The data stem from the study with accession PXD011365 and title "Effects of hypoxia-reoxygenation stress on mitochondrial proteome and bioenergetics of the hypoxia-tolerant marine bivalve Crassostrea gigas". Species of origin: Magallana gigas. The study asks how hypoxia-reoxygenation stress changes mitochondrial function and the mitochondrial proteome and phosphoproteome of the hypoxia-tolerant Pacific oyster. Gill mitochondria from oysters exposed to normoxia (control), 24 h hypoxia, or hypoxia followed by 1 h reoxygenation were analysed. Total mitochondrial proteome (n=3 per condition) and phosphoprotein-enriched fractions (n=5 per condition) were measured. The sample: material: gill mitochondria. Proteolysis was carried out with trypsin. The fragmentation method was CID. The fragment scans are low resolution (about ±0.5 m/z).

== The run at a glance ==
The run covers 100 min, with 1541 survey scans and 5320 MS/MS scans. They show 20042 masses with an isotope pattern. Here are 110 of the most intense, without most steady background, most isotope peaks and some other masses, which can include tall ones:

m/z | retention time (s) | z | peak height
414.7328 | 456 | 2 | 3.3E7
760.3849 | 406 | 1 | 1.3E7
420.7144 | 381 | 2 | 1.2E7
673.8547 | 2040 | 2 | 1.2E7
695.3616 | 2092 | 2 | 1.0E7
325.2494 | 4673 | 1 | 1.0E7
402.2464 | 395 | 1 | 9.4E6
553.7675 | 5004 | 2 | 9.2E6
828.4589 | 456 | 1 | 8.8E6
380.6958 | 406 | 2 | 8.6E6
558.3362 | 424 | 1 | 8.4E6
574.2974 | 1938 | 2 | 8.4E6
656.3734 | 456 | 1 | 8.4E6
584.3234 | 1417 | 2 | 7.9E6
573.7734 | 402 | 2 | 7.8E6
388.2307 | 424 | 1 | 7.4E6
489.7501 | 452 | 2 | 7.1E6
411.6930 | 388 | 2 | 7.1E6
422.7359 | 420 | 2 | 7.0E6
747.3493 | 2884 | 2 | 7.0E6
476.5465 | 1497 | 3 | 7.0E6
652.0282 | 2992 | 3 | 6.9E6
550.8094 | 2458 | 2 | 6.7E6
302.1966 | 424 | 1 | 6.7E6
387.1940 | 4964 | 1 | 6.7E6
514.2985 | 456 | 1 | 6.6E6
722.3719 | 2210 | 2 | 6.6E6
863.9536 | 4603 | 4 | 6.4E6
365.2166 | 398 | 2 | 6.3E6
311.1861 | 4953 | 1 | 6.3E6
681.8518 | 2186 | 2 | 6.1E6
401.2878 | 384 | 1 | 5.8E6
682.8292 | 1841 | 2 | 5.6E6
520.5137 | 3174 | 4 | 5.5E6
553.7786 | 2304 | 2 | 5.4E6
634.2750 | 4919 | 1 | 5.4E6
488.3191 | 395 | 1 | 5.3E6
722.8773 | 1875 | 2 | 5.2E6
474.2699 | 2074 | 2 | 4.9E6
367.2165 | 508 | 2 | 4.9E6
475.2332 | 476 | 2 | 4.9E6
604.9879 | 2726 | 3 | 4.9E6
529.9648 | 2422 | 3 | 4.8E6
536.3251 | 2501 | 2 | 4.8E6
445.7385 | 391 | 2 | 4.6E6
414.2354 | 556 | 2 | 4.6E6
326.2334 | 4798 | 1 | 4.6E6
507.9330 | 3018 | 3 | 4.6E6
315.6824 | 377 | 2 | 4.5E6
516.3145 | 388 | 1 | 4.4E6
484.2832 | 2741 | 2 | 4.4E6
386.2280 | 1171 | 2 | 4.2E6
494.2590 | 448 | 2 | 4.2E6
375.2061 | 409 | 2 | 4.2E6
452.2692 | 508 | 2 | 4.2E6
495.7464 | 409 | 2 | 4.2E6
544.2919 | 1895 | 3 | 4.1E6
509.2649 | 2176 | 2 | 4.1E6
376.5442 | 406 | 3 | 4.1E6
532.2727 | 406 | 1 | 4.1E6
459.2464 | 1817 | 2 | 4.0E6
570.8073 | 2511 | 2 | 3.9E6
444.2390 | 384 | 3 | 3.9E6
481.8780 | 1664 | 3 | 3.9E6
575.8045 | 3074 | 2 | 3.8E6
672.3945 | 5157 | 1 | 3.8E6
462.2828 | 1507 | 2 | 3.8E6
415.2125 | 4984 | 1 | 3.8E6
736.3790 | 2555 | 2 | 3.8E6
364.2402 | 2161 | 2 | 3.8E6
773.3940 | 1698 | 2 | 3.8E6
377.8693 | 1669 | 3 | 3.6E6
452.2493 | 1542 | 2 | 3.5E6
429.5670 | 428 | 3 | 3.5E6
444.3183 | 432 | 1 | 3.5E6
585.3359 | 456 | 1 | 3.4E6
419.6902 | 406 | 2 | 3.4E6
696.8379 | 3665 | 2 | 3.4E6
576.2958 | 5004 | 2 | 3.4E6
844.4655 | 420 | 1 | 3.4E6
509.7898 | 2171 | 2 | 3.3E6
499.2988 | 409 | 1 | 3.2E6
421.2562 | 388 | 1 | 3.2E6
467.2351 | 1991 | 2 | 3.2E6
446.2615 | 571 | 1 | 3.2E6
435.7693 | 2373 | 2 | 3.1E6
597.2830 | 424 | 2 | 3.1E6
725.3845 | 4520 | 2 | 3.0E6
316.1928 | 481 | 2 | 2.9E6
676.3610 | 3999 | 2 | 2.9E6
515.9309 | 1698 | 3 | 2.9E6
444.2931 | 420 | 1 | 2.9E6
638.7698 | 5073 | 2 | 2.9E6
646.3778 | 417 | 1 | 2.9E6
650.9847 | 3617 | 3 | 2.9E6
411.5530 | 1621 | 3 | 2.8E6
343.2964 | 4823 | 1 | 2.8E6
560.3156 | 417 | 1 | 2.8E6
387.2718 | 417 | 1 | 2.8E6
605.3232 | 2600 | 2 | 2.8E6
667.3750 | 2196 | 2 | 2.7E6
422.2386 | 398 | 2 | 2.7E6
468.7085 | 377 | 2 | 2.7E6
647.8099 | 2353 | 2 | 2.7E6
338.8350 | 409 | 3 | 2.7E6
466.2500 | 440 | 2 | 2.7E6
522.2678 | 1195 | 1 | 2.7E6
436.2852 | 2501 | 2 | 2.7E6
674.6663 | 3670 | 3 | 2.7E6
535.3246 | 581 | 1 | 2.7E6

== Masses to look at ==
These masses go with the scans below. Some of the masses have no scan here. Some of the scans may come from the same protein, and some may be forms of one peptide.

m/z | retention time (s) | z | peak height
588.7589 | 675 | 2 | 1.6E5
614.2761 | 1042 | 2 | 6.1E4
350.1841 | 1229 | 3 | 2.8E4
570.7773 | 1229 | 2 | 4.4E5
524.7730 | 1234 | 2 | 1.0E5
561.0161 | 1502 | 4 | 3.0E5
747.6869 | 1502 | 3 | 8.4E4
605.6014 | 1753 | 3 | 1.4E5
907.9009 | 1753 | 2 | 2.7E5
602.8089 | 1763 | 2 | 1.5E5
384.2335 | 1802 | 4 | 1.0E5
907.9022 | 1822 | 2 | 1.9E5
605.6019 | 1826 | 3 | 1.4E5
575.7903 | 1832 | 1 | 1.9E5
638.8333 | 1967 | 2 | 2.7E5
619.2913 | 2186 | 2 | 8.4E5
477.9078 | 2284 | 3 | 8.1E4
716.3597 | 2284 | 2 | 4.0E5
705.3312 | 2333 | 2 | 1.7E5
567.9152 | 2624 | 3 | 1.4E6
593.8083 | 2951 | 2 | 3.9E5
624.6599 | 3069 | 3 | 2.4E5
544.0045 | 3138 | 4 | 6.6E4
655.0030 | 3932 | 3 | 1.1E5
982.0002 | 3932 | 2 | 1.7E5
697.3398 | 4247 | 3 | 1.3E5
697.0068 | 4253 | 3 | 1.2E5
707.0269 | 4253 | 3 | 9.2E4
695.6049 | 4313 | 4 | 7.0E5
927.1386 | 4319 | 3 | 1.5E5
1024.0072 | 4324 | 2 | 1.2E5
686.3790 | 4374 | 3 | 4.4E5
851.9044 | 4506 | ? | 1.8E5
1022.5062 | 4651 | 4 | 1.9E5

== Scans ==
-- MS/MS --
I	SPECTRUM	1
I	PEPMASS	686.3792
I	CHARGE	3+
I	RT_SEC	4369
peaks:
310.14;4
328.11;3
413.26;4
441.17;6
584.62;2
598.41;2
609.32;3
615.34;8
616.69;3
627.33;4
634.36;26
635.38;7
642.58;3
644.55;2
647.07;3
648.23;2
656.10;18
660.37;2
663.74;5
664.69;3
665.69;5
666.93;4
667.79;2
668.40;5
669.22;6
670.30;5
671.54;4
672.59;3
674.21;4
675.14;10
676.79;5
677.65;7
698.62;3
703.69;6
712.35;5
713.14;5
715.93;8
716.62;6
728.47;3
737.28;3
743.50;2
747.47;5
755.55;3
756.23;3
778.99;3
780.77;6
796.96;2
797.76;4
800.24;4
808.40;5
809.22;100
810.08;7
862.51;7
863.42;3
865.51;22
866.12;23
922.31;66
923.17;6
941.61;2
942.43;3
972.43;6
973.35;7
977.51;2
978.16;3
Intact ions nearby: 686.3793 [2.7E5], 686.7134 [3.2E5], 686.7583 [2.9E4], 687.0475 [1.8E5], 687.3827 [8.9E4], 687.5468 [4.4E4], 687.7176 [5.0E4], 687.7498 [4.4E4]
Peak assignments: y6 634.36, y7 747.47, y8 862.51, y13++ 715.93, y15++ 809.22, y16++ 865.51, y17++ 922.31, b6 627.33, b12++ 656.10, y6 13C 635.38, y8 13C 863.42
Proposed peptide: ITLLGEPTEKLN(deam)IPGFGEK [confident]
Source protein: G8 domain-containing protein (A0A8W8NM56, Magallana gigas)

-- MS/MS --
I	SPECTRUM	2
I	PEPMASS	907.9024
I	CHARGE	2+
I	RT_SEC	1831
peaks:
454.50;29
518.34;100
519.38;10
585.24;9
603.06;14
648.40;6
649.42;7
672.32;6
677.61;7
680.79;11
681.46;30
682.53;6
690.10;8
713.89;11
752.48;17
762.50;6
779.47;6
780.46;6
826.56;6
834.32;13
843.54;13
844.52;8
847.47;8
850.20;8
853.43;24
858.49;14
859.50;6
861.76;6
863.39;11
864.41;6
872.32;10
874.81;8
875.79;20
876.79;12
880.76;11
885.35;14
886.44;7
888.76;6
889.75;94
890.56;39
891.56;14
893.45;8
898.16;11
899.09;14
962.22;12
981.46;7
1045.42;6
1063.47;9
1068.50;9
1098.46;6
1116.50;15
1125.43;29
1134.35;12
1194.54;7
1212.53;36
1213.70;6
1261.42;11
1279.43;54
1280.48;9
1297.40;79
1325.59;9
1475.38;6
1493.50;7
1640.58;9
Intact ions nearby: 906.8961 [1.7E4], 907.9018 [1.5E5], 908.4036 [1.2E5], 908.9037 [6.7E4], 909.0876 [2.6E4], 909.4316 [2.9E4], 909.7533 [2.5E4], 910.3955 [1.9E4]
Peak assignments: y4 518.34, y5 681.46, y6 752.48, y7 853.43, y8 981.46, y9 1068.50, y10 1125.43, y11 1212.53, y12 1325.59, y13++ 713.89, b6 603.06, b7 690.10, b9 834.32, b10 962.22, b11 1063.47, b12 1134.35, b13 1297.40, b15 1493.50, b16 1640.58, y11-H2O 1194.54, b6-H2O 585.24, b7-H2O 672.32, b11-H2O 1045.42, b12-H2O 1116.50, b13-H2O 1279.43, p-H2O++ 899.09, y4 13C 519.38, y5 13C 682.53, y11 13C 1213.70
Proposed peptide: SDDATLSGSQTAM(diox)PVM(ox)R [probable]
Source protein: methylmalonate-semialdehyde dehydrogenase (CoA acylating) (CGI_10016140, K1R252, Magallana gigas)

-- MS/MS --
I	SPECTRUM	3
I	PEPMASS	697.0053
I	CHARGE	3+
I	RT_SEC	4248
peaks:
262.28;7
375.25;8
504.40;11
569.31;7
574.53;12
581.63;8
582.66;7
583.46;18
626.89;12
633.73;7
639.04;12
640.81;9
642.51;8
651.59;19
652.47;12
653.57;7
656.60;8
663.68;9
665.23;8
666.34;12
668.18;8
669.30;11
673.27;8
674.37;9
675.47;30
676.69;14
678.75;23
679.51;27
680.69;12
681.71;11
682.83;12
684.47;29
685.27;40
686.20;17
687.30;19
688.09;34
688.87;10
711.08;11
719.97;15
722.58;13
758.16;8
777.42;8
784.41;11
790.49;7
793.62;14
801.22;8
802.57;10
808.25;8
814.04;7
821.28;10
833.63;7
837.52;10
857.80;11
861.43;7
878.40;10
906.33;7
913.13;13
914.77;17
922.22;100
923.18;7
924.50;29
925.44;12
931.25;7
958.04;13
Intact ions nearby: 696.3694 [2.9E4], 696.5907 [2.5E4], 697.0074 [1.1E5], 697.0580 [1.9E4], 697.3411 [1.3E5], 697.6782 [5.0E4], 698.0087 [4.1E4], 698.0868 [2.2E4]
Peak assignments: y2 262.28, y3 375.25, y4 504.40, y5 651.59, y6 722.58, y7 837.52, y8 924.50, y15++ 821.28, y17++ 922.22, b7 777.42, b11++ 583.46, b12++ 626.89, b13++ 684.47, b14++ 719.97, b15++ 793.62, b17++ 914.77, b18++ 958.04, b11-H2O++ 574.53, b14-H2O++ 711.08, y8 13C 925.44
Proposed peptide: VFSDGDRAGFISDAFELSR [confident]
Source protein: Aminopeptidase (A0A8W8I7V6, Magallana gigas)

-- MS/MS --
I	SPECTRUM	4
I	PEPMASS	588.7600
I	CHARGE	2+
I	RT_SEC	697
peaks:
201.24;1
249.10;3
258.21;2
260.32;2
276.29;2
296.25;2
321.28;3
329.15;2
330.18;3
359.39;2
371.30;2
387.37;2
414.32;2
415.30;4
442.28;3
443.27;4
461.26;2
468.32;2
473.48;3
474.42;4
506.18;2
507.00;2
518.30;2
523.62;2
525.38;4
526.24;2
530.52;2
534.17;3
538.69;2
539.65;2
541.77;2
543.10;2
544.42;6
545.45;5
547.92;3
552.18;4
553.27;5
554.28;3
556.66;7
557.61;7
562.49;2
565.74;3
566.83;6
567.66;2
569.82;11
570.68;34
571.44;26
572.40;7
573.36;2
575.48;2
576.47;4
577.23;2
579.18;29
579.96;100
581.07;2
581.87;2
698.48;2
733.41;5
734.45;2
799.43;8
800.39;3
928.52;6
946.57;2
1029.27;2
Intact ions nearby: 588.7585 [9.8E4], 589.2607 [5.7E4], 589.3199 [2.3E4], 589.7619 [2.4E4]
Peak assignments: y3 321.28, y6 698.48, y7 799.43, y8 928.52, b2 249.10, b4-H2O 461.26, p-H2O++ 579.96, y7 13C 800.39
Proposed peptide: M(ox)TETETFSSK [confident]
Source protein: Lysosome-associated membrane glycoprotein 5 (A0A8W8KJ23, Magallana gigas)

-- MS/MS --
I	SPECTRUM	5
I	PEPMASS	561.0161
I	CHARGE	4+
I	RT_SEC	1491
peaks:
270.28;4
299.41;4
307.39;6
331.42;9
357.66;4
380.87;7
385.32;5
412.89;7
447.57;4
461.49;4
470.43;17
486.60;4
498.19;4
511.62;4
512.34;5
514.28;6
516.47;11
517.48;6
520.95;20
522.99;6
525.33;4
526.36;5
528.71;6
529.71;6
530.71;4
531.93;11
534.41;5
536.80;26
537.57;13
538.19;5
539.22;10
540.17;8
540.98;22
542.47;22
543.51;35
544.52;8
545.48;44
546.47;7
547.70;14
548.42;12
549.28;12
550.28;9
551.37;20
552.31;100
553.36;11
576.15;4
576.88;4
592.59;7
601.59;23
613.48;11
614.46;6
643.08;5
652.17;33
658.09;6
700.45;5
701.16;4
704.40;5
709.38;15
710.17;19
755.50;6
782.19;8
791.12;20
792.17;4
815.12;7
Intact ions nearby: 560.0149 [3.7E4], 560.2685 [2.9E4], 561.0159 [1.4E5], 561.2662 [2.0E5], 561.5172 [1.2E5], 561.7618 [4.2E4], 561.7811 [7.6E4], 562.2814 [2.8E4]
Peak assignments: y4 516.47, y5 613.48, y9++ 536.80, y10++ 601.59, y11++ 652.17, y12++ 709.38, y13++ 791.12, y17+++ 710.17, b2 270.28, b4 514.28, b5++ 331.42, b7++ 470.43, b8++ 520.95, b13+++ 543.51, y5 13C 614.46
Proposed peptide: IRDEM(ox)M(diox)DTETEKTPLQQK [probable]
Source protein: Calcium-transporting ATPase (CGI_10022016, K1QA13, Magallana gigas)

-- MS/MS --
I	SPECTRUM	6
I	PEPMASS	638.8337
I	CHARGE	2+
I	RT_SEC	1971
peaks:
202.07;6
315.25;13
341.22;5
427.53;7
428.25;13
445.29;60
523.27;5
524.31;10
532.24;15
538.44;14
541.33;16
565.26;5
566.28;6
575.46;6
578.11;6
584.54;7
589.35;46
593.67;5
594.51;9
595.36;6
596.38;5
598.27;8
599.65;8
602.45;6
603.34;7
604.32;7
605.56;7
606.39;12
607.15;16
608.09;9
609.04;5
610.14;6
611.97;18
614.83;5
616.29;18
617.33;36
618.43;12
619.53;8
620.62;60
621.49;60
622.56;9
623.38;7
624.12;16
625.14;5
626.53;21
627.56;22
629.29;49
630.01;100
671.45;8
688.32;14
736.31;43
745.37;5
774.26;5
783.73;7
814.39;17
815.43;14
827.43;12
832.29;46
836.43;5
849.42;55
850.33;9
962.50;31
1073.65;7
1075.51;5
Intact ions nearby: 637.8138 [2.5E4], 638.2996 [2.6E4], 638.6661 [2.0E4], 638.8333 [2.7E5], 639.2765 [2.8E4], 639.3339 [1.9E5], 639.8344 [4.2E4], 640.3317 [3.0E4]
Peak assignments: y5 445.29, y6 532.24, y7 589.35, y8 736.31, y9 849.42, y10 962.50, y11 1075.51, y11++ 538.44, b2 202.07, b3 315.25, b4 428.25, b5 541.33, b6 688.32, b7 745.37, b8 832.29, b11 1073.65, b5-H2O 523.27, b5-NH3 524.31, b8-H2O 814.39, p-H2O++ 630.01, y9 13C 850.33
Proposed peptide: SNIILM(ox)GSPGSGK [confident]
Source protein: Threonine synthase-like 1 (CGI_10009616, K1PRV2, Magallana gigas)

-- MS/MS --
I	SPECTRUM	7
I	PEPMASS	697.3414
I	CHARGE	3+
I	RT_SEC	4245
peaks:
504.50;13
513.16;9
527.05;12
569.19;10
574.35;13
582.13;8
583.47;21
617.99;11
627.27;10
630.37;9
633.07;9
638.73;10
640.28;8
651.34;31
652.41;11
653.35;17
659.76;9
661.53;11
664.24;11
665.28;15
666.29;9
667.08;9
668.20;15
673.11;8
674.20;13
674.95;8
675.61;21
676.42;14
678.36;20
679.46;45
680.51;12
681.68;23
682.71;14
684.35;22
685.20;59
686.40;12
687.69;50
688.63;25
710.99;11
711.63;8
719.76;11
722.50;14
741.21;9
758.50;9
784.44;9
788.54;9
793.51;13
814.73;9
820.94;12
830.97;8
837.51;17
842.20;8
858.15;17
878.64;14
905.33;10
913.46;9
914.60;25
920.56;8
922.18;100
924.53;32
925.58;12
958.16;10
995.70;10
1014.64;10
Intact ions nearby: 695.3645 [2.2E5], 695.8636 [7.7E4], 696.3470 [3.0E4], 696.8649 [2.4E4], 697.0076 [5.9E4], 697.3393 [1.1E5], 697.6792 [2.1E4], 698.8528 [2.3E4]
Peak assignments: y5 651.34, y6 722.50, y7 837.51, y8 924.53, y15++ 820.94, y16++ 878.64, y17++ 922.18, y18++ 995.70, b10++ 527.05, b11++ 583.47, b13++ 684.35, b15++ 793.51, b16++ 858.15, b17++ 914.60, b18++ 958.16, y5 13C 652.41, y8 13C 925.58
Proposed peptide: VFSDGDRAGFISDAFELSR as its M+1 isotope [confident]
Source protein: Aminopeptidase (A0A8W8I7V6, Magallana gigas)

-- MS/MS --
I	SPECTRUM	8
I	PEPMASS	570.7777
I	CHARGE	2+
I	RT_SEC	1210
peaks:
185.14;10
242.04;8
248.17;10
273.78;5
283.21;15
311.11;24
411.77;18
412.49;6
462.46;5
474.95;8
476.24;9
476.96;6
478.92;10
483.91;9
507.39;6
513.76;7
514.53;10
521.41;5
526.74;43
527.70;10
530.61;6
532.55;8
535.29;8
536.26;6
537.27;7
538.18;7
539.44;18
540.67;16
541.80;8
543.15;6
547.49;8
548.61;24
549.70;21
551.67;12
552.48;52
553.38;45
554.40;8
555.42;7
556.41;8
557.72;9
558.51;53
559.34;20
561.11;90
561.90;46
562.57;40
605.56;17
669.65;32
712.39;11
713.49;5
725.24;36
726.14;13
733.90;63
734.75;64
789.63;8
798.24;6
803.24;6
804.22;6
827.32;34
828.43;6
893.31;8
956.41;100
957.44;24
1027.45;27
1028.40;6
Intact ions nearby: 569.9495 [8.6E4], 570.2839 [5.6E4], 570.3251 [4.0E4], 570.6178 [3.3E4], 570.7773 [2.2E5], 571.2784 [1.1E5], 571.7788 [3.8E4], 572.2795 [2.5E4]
Peak assignments: y2 248.17, y4 462.46, y6 712.39, y7 827.32, y8 956.41, y8++ 478.92, y9 1027.45, y9++ 514.53, b2 185.14, b8 893.31, p-NH3++ 562.57, y6 13C 713.49, y7 13C 828.43, y8 13C 957.44, y9 13C 1028.40
Proposed peptide: IAEDM(diox)STITK [probable]
Source protein: Integrin beta (A0A8W8MDA9, Magallana gigas)

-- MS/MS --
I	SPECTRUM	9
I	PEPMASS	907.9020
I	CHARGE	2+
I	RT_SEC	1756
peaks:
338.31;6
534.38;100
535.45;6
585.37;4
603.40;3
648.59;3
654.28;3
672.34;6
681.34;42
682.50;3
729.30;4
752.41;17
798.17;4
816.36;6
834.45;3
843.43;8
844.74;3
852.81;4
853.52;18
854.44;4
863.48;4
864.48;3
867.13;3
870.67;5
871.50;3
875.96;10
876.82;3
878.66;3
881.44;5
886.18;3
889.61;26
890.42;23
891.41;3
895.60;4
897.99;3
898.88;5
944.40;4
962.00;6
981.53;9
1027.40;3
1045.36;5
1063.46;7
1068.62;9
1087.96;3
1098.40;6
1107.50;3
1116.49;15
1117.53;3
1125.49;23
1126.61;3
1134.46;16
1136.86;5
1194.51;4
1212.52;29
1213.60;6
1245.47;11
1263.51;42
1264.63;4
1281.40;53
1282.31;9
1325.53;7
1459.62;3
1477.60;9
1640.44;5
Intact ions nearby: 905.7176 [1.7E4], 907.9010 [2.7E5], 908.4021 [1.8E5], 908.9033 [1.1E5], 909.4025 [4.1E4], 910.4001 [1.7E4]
Same precursor as scan 2. A modification may sit on another residue here, which would move the fragments between the two sites. Shared peaks include that scan's y5, y6, y7, y8, y9, y10, y11 and y12.
Peak assignments: y2 338.31, y4 534.38, y5 681.34, y6 752.41, y7 853.52, y8 981.53, y9 1068.62, y10 1125.49, y11 1212.52, y12 1325.53, b6 603.40, b9 834.45, b11 1063.46, b12 1134.46, b13 1281.40, b15 1477.60, y10-H2O 1107.50, y11-H2O 1194.51, b6-H2O 585.37, b7-H2O 672.34, b8-H2O 729.30, b9-H2O 816.36, b10-H2O 944.40, b11-H2O 1045.36, b12-H2O 1116.49, b13-H2O 1263.51, b15-H2O 1459.62, p-H2O++ 898.88, y4 13C 535.45, y5 13C 682.50, y7 13C 854.44, y10 13C 1126.61, y11 13C 1213.60, b13 13C 1282.31
Proposed peptide: SDDATLSGSQTAM(ox)PVM(diox)R [probable]
Source protein: methylmalonate-semialdehyde dehydrogenase (CoA acylating) (CGI_10016140, K1R252, Magallana gigas)

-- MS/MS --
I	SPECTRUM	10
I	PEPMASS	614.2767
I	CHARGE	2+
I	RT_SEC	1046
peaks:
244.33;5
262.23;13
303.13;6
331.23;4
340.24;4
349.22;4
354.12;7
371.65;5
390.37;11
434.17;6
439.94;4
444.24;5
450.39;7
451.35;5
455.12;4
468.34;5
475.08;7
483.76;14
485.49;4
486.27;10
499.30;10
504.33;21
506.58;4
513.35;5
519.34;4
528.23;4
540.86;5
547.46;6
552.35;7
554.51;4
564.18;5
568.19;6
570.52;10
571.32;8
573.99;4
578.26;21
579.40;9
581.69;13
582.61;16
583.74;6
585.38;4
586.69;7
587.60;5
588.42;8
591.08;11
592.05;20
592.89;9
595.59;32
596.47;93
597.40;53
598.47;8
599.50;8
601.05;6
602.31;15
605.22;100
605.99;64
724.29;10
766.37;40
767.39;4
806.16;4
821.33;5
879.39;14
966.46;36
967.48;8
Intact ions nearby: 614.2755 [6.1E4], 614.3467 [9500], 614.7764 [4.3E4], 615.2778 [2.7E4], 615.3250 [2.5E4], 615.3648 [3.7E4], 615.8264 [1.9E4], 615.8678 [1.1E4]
Peak assignments: y2 303.13, y3 390.37, y4 504.33, y6 766.37, y7 879.39, y8 966.46, y8++ 483.76, b2 262.23, b3 349.22, b6 724.29, y4-H2O 486.27, y5-NH3 602.31, b3-H2O 331.23, b4-H2O 444.24, b7-NH3 821.33, p-H2O++ 605.22, y6 13C 767.39, y8 13C 967.48
Proposed peptide: FNSIM(ox)DNSQR [confident]
Source protein: SLIT-ROBO Rho GTPase-activating protein 1 (CGI_10021472, K1Q0J3, Magallana gigas)

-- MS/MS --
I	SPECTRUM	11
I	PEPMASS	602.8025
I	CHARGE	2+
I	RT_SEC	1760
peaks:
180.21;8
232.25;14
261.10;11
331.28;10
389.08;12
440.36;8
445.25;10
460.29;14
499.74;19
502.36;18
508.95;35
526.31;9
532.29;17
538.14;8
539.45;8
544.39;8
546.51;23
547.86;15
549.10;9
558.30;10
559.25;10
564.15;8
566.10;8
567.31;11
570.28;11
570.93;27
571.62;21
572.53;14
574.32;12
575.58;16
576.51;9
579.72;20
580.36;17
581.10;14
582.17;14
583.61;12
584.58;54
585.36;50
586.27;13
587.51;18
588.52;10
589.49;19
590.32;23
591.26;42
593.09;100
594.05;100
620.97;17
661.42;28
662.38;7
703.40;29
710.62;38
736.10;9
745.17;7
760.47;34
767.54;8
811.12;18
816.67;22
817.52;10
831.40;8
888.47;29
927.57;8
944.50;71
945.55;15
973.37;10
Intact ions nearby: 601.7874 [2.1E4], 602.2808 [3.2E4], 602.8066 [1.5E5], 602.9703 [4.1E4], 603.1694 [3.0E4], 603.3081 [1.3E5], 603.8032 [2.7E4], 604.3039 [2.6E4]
Peak assignments: y2 232.25, y3 331.28, y4 460.29, y5 589.49, y6 703.40, y7 816.67, y8 944.50, y9++ 546.51, b2 261.10, b3 389.08, b4 502.36, b6 745.17, b8 973.37, y8-NH3 927.57, p-H2O++ 594.05, y7 13C 817.52, y8 13C 945.55
Proposed peptide: IM(ox)QLNEEVGR [confident]
Source protein: FHA domain-containing protein (A0A8W8KBA0, Magallana gigas)

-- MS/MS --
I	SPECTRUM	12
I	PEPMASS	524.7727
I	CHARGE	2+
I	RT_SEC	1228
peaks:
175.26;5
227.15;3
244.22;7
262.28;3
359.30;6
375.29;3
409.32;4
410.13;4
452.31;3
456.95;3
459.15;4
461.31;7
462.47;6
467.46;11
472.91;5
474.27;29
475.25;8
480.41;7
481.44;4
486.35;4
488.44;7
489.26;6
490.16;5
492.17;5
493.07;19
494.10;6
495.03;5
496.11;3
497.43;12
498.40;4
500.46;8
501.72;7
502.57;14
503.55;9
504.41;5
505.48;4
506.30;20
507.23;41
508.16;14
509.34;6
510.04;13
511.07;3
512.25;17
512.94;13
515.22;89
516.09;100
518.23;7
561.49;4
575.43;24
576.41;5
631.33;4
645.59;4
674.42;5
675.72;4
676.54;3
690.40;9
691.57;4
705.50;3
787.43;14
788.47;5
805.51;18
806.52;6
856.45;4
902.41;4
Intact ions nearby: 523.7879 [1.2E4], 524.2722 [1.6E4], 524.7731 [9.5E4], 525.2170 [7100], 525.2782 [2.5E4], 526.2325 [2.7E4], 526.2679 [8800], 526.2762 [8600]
Peak assignments: y1 175.26, y2 262.28, y3 375.29, y4 488.44, y5 575.43, y6 690.40, y7 805.51, b3 359.30, b4 474.27, b6 674.42, b7 787.43, b2-NH3 227.15, b8-H2O 856.45, p-H2O++ 516.09, b4 13C 475.25, y5 13C 576.41, y6 13C 691.57, y7 13C 806.52
Proposed peptide: SRDDSLLSR [confident]
Source protein: Aminopeptidase (A0A8W8I7V6, Magallana gigas)

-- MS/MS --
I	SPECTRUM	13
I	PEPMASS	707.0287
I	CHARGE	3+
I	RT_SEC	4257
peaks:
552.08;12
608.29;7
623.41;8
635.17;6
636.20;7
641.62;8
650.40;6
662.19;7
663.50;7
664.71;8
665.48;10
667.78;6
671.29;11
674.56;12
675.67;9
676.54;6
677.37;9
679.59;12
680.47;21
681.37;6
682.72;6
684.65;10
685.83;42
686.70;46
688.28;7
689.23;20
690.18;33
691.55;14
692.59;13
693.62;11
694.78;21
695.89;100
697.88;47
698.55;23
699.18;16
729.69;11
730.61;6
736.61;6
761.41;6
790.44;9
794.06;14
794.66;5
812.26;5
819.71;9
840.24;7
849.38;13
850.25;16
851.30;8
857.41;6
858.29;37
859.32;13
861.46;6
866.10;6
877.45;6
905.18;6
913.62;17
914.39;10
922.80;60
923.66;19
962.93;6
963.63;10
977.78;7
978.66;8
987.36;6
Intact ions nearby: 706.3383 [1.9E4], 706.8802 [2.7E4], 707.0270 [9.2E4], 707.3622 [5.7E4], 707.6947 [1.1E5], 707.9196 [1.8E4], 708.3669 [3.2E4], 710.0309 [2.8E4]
Peak assignments: y9++ 552.08, y12++ 729.69, y13++ 794.06, y14++ 858.29, b5 662.19, b14++ 866.10, b15-H2O++ or y15-H2O++ 913.62, y15++ or b15++ 922.80
Proposed peptide: M(ox)QEQEELINTLKQELEK [confident]
Source protein: FHA domain-containing protein (A0A8W8KBA0, Magallana gigas)

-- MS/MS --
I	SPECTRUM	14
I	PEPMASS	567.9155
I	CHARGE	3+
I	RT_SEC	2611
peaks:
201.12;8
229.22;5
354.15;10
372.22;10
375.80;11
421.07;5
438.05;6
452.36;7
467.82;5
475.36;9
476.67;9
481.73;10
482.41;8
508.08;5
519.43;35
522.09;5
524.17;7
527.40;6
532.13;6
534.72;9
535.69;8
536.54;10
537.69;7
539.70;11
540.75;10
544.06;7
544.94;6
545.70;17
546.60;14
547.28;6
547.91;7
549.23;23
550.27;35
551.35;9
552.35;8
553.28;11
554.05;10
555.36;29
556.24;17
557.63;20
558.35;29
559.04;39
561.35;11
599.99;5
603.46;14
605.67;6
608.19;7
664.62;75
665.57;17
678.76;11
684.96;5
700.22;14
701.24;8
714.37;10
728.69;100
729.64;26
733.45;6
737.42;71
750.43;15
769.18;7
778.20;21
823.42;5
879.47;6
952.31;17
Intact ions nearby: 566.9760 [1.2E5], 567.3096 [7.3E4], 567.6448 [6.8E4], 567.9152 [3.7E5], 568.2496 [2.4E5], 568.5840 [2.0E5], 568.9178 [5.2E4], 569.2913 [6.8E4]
Peak assignments: -
Proposed peptide: unidentified

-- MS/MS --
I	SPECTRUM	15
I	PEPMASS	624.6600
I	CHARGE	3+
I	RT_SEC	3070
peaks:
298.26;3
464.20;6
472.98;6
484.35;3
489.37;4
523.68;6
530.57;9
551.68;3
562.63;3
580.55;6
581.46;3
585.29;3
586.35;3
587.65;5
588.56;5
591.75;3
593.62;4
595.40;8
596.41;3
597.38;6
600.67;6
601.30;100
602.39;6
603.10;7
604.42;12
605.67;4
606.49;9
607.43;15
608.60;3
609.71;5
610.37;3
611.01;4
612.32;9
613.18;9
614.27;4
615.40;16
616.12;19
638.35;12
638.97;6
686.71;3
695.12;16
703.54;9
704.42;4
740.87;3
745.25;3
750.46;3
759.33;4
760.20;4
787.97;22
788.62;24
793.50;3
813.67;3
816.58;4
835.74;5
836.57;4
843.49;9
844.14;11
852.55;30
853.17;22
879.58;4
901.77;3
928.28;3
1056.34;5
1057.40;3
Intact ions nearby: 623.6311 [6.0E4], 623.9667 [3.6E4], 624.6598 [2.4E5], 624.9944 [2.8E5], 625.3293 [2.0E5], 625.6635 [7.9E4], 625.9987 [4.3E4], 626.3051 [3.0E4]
Peak assignments: y4 489.37, y5 604.42, y6 703.54, y7 816.58, y8++ 472.98, y9++ 530.57, y11++ 638.35, y12++ 695.12, y14++ 787.97, y15++ 852.55, y16+++ 601.30, b3 298.26, b5 484.35, b6 597.38, b9 928.28, b10 1056.34, y5-H2O 586.35, y15-H2O++ 843.49, y6 13C 704.42, b10 13C 1057.40
Proposed peptide: APEGEITDDQLVDTLKK [confident]
Source protein: FHA domain-containing protein (A0A8W8KBA0, Magallana gigas)

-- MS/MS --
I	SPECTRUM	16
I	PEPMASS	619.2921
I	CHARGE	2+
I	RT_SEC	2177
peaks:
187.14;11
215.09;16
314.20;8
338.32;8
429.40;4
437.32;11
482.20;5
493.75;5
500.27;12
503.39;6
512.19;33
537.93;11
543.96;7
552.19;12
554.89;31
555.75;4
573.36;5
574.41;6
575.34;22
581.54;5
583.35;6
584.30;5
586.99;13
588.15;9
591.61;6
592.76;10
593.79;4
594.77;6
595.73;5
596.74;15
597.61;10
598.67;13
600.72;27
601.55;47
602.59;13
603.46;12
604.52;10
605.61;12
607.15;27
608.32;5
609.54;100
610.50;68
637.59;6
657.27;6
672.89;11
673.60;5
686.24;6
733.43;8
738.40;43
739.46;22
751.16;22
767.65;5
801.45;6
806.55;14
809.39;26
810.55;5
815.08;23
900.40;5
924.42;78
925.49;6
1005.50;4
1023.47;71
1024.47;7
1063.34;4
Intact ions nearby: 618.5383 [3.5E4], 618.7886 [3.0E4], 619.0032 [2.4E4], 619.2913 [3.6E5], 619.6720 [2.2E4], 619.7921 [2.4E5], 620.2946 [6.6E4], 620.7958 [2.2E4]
Peak assignments: y2 338.32, y3 437.32, y4 552.19, y6 738.40, y7 809.39, y8 924.42, y9 1023.47, y9++ 512.19, b2 215.09, b3 314.20, b4 429.40, b5 500.27, b7 686.24, b8 801.45, b9 900.40, b10 1063.34, y9-H2O 1005.50, b5-H2O 482.20, a2 187.14, y6 13C 739.46, y7 13C 810.55, y8 13C 925.49, y9 13C 1024.47
Proposed peptide: TLVDAEGDVM(diox)R [probable]
Source protein: methylmalonate-semialdehyde dehydrogenase (CoA acylating) (CGI_10016140, K1R252, Magallana gigas)

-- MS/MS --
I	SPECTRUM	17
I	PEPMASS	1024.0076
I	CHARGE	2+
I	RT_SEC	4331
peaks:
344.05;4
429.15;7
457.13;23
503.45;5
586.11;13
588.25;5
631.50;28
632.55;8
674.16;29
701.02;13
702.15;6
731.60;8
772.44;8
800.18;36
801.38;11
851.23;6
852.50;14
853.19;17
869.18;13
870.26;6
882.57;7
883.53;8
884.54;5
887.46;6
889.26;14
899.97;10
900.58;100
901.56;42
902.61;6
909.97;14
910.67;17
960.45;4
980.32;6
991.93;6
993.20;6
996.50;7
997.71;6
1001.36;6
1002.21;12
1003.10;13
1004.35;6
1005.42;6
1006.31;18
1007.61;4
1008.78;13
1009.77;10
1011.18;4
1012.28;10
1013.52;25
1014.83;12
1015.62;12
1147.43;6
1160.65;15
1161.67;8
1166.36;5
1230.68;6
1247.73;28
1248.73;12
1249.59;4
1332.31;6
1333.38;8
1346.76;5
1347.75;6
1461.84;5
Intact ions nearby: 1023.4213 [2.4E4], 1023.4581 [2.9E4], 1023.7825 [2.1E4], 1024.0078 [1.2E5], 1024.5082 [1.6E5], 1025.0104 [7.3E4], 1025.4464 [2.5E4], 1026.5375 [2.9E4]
Peak assignments: y5 631.50, y8 900.58, y9 1013.52, y10 1160.65, y11 1247.73, y12 1346.76, y12++ 674.16, y13 1461.84, y13++ 731.60, y15++ 852.50, y16++ 909.97, b3 344.05, b4 457.13, b5 586.11, b6 701.02, b7 800.18, b8 887.46, b10 1147.43, y8-H2O 882.57, y8-NH3 883.53, y9-NH3 996.50, y11-NH3 1230.68, b8-H2O 869.18, a4 429.15, a7 772.44, p-H2O++ 1014.83, y5 13C 632.55, b6 13C 702.15, b7 13C 801.38, b8-H2O 13C 870.26, y8-NH3 13C 884.54, y8 13C 901.56, y10 13C 1161.67, y11 13C 1248.73
Proposed peptide: (ac)-ADDIEDVSFLPGDTLNRK [confident]
Source protein: Aminopeptidase (A0A8W8I7V6, Magallana gigas)

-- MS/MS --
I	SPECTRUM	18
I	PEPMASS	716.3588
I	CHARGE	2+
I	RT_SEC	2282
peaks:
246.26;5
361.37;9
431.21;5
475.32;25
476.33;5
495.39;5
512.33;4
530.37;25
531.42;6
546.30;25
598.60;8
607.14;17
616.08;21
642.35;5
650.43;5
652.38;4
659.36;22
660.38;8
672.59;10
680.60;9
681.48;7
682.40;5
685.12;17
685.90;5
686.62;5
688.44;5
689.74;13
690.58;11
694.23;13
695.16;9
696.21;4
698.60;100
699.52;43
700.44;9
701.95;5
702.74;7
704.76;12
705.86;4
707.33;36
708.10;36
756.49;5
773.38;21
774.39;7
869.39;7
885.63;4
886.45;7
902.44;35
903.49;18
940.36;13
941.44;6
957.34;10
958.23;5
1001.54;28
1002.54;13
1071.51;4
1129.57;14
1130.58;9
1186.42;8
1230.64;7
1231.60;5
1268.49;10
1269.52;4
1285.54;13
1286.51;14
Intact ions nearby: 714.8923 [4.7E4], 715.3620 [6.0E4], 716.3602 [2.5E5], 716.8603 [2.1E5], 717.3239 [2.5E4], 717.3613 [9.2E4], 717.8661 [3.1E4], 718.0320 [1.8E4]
Peak assignments: y2 246.26, y3 361.37, y4 475.32, y5 546.30, y8 902.44, y9 1001.54, y10 1129.57, y11 1230.64, y11++ 616.08, b4 431.21, b5 530.37, b8 886.45, b9 957.34, b10 1071.51, b11 1186.42, b12 1285.54, b5-H2O 512.33, b8-NH3 869.39, b9-NH3 940.36, b12-NH3 1268.49, y6 or b6 659.36, y7 or b7 773.38, p-H2O++ 707.33, y4 13C 476.33, b5 13C 531.42, y8 13C 903.49, b9-NH3 13C 941.44, b9 13C 958.23, y9 13C 1002.54, y10 13C 1130.58, y11 13C 1231.60, b12-NH3 13C 1269.52
Proposed peptide: NSTQVENLANDVK [confident]
Source protein: FHA domain-containing protein (A0A8W8KBA0, Magallana gigas)

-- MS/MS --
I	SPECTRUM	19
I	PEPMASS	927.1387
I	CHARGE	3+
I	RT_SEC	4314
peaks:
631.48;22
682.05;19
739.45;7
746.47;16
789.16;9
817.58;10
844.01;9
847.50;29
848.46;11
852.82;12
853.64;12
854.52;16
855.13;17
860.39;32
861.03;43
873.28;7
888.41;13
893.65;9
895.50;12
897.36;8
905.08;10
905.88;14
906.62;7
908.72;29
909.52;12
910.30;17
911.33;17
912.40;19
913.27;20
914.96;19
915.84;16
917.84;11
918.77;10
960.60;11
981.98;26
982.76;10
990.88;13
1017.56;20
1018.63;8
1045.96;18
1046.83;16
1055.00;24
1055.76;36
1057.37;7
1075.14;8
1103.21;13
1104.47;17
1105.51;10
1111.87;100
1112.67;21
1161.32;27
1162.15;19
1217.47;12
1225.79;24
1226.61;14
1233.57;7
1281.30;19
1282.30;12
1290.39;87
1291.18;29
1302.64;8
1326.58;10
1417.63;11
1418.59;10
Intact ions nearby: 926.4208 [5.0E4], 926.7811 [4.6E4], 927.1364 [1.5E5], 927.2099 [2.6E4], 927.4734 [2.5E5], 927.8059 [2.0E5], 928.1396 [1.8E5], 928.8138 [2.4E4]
Peak assignments: y5 631.48, y6 746.47, y7 847.50, y8 960.60, y10 1104.47, y11 1233.57, y12++ 682.05, y13++ 739.45, y14++ 789.16, y17++ 990.88, y18++ 1055.00, y19++ 1111.87, y20++ 1161.32, y21++ 1225.79, y22++ 1290.39, y22+++ 860.39, b11 1302.64, b12 1417.63, b19++ 1075.14, b9-H2O 1057.37, y9 or b18++ 1017.56, y7 13C 848.46, y10 13C 1105.51, b12 13C 1418.59
Proposed peptide: TVEEVLEQFKVDEESGLTDEQVKK [confident]
Source protein: Calcium-transporting ATPase (CGI_10022016, K1QA13, Magallana gigas)

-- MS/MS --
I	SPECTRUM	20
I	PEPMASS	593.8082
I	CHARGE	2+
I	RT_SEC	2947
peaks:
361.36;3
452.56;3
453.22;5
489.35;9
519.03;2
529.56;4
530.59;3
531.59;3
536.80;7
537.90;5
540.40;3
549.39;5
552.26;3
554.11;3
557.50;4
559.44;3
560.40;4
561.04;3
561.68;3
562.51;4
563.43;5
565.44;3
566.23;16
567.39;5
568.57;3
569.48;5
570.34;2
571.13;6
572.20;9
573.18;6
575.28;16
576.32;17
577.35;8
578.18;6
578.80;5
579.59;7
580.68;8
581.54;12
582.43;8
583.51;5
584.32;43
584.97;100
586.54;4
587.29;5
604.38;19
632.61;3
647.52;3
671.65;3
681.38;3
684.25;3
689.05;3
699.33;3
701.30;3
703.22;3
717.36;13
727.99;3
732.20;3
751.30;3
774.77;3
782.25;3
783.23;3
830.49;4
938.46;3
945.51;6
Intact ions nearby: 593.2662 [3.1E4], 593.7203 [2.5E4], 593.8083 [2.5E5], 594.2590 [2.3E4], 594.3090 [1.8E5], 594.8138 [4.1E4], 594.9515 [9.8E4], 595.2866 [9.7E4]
Peak assignments: y3 361.36, y4 489.35, y5 604.38, y6 717.36, y7 830.49, y8 945.51, b4-NH3 453.22, b5-H2O 565.44, b5-NH3 566.23, b6-NH3 681.38, b8-NH3 938.46, p-H2O++ 584.97, b5-NH3 13C 567.39
Proposed peptide: QLDLLDQEGR [confident]
Source protein: FHA domain-containing protein (A0A8W8KBA0, Magallana gigas)

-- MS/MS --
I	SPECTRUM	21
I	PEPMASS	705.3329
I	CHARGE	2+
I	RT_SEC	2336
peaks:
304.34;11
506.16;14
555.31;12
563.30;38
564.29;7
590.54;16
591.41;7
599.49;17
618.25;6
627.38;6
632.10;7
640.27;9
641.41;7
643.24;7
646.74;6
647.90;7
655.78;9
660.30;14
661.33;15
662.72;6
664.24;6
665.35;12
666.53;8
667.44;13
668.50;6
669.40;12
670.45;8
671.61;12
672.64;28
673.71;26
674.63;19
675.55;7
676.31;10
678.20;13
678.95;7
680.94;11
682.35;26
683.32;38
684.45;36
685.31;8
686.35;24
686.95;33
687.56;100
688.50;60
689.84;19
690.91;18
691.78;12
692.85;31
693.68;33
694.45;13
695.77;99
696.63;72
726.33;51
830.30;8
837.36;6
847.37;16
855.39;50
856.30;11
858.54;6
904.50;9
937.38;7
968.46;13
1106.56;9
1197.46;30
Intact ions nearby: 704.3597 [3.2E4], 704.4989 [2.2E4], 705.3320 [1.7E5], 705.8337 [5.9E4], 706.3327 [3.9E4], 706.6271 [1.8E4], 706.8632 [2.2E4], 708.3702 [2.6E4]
Peak assignments: y2 304.34, y4 506.16, y5 563.30, y6 726.33, y7 855.39, y8 968.46, y10 1197.46, y10++ 599.49, b5 555.31, b7 847.37, b8 904.50, b10 1106.56, y7-H2O 837.36, b6-NH3 667.44, b7-NH3 830.30, y5 13C 564.29, b6-NH3 13C 668.50, y7 13C 856.30
Proposed peptide: LVNDLEYGSDER [confident]
Source protein: G8 domain-containing protein (A0A8W8NM56, Magallana gigas)

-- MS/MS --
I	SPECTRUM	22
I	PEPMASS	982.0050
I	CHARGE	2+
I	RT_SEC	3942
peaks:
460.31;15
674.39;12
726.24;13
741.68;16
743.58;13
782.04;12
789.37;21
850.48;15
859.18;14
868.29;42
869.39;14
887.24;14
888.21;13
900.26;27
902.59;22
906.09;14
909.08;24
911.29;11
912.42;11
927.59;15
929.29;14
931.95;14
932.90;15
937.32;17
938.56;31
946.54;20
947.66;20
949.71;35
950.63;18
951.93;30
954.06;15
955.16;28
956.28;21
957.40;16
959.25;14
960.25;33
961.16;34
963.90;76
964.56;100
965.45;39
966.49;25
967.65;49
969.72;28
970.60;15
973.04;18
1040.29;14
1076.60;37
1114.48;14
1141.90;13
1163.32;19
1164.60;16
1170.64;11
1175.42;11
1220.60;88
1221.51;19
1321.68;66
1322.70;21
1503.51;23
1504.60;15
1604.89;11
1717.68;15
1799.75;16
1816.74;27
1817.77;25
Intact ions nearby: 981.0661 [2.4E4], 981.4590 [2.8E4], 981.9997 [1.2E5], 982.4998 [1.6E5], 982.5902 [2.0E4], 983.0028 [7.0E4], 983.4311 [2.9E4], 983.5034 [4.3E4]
Peak assignments: y4 460.31, y6 674.39, y7 789.37, y8 902.59, y10 1076.60, y12 1220.60, y13 1321.68, y17++ 868.29, b9 887.24, b15 1503.51, b16 1604.89, b17 1717.68, b18 1816.74, b7-NH3 726.24, b18-NH3 1799.75, p-H2O++ 973.04, y12 13C 1221.51, y13 13C 1322.70, b15 13C 1504.60, b18 13C 1817.77
Proposed peptide: DIENGLTGSSSLDDVTLVK [confident]
Source protein: G8 domain-containing protein (A0A8W8NM56, Magallana gigas)

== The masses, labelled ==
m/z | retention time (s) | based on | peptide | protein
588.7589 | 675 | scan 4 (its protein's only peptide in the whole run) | M(ox)TETETFSSK | Lysosome-associated membrane glycoprotein 5 (A0A8W8KJ23) (rests on one peptide)
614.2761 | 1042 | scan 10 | FNSIM(ox)DNSQR | SLIT-ROBO Rho GTPase-activating protein 1 (K1Q0J3)
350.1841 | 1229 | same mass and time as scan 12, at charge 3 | SRDDSLLSR | Aminopeptidase (A0A8W8I7V6)
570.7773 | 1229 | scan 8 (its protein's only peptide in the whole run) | IAEDM(diox)STITK | Integrin beta (A0A8W8MDA9) (rests on one peptide)
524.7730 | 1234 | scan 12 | SRDDSLLSR | Aminopeptidase (A0A8W8I7V6)
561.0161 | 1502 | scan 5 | IRDEM(ox)M(diox)DTETEKTPLQQK | Calcium-transporting ATPase (K1QA13)
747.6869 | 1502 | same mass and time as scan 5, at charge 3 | IRDEM(ox)M(diox)DTETEKTPLQQK | Calcium-transporting ATPase (K1QA13)
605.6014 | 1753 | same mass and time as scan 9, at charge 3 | SDDATLSGSQTAM(ox)PVM(diox)R | methylmalonate-semialdehyde dehydrogenase (CoA acylating) (K1R252)
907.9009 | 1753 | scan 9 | SDDATLSGSQTAM(ox)PVM(diox)R | methylmalonate-semialdehyde dehydrogenase (CoA acylating) (K1R252)
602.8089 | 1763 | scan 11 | IM(ox)QLNEEVGR | FHA domain-containing protein (A0A8W8KBA0)
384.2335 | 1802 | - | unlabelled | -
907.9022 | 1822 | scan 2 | SDDATLSGSQTAM(diox)PVM(ox)R | methylmalonate-semialdehyde dehydrogenase (CoA acylating) (K1R252)
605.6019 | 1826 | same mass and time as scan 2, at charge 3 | SDDATLSGSQTAM(diox)PVM(ox)R | methylmalonate-semialdehyde dehydrogenase (CoA acylating) (K1R252)
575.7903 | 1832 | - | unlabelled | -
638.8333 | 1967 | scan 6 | SNIILM(ox)GSPGSGK | Threonine synthase-like 1 (K1PRV2)
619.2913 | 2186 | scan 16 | TLVDAEGDVM(diox)R | methylmalonate-semialdehyde dehydrogenase (CoA acylating) (K1R252)
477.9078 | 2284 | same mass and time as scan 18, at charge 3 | NSTQVENLANDVK | FHA domain-containing protein (A0A8W8KBA0)
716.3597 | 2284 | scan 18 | NSTQVENLANDVK | FHA domain-containing protein (A0A8W8KBA0)
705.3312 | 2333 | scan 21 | LVNDLEYGSDER | G8 domain-containing protein (A0A8W8NM56)
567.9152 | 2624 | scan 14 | unlabelled | -
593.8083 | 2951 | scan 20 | QLDLLDQEGR | FHA domain-containing protein (A0A8W8KBA0)
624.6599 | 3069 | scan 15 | APEGEITDDQLVDTLKK | FHA domain-containing protein (A0A8W8KBA0)
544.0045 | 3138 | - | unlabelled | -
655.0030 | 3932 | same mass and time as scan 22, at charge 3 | DIENGLTGSSSLDDVTLVK | G8 domain-containing protein (A0A8W8NM56)
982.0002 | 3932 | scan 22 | DIENGLTGSSSLDDVTLVK | G8 domain-containing protein (A0A8W8NM56)
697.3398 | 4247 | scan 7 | VFSDGDRAGFISDAFELSR as its M+1 isotope | Aminopeptidase (A0A8W8I7V6)
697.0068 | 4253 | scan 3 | VFSDGDRAGFISDAFELSR | Aminopeptidase (A0A8W8I7V6)
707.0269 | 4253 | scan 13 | M(ox)QEQEELINTLKQELEK | FHA domain-containing protein (A0A8W8KBA0)
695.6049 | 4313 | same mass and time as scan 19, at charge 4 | TVEEVLEQFKVDEESGLTDEQVKK | Calcium-transporting ATPase (K1QA13)
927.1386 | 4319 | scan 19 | TVEEVLEQFKVDEESGLTDEQVKK | Calcium-transporting ATPase (K1QA13)
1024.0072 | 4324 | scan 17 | (ac)-ADDIEDVSFLPGDTLNRK | Aminopeptidase (A0A8W8I7V6)
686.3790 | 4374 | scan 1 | ITLLGEPTEKLN(deam)IPGFGEK | G8 domain-containing protein (A0A8W8NM56)
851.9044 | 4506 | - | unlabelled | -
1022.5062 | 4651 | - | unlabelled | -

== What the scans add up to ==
- Scans 1, 21 and 22: 3 peptides of G8 domain-containing protein (A0A8W8NM56, Magallana gigas). These scans cover residues 107-125, 830-848 and 997-1008 of its 1079 residues.
- Scans 2, 9 and 16: 2 peptides of methylmalonate-semialdehyde dehydrogenase (CoA acylating) (CGI_10016140, K1R252, Magallana gigas). These scans cover residues 121-131 and 509-525 of its 525 residues.
- Scans 3, 7, 12 and 17: 3 peptides of Aminopeptidase (A0A8W8I7V6, Magallana gigas). These scans cover residues 2-19, 659-677 and 834-842 of its 963 residues.
- Scans 5 and 19: 2 peptides of Calcium-transporting ATPase (CGI_10022016, K1QA13, Magallana gigas). These scans cover residues 8-31 and 214-231 of its 1002 residues.
- Scans 11, 13, 15, 18 and 20: 5 peptides of FHA domain-containing protein (A0A8W8KBA0, Magallana gigas). These scans cover residues 246-255, 449-465, 531-547, 1047-1056 and 1258-1270 of its 1392 residues.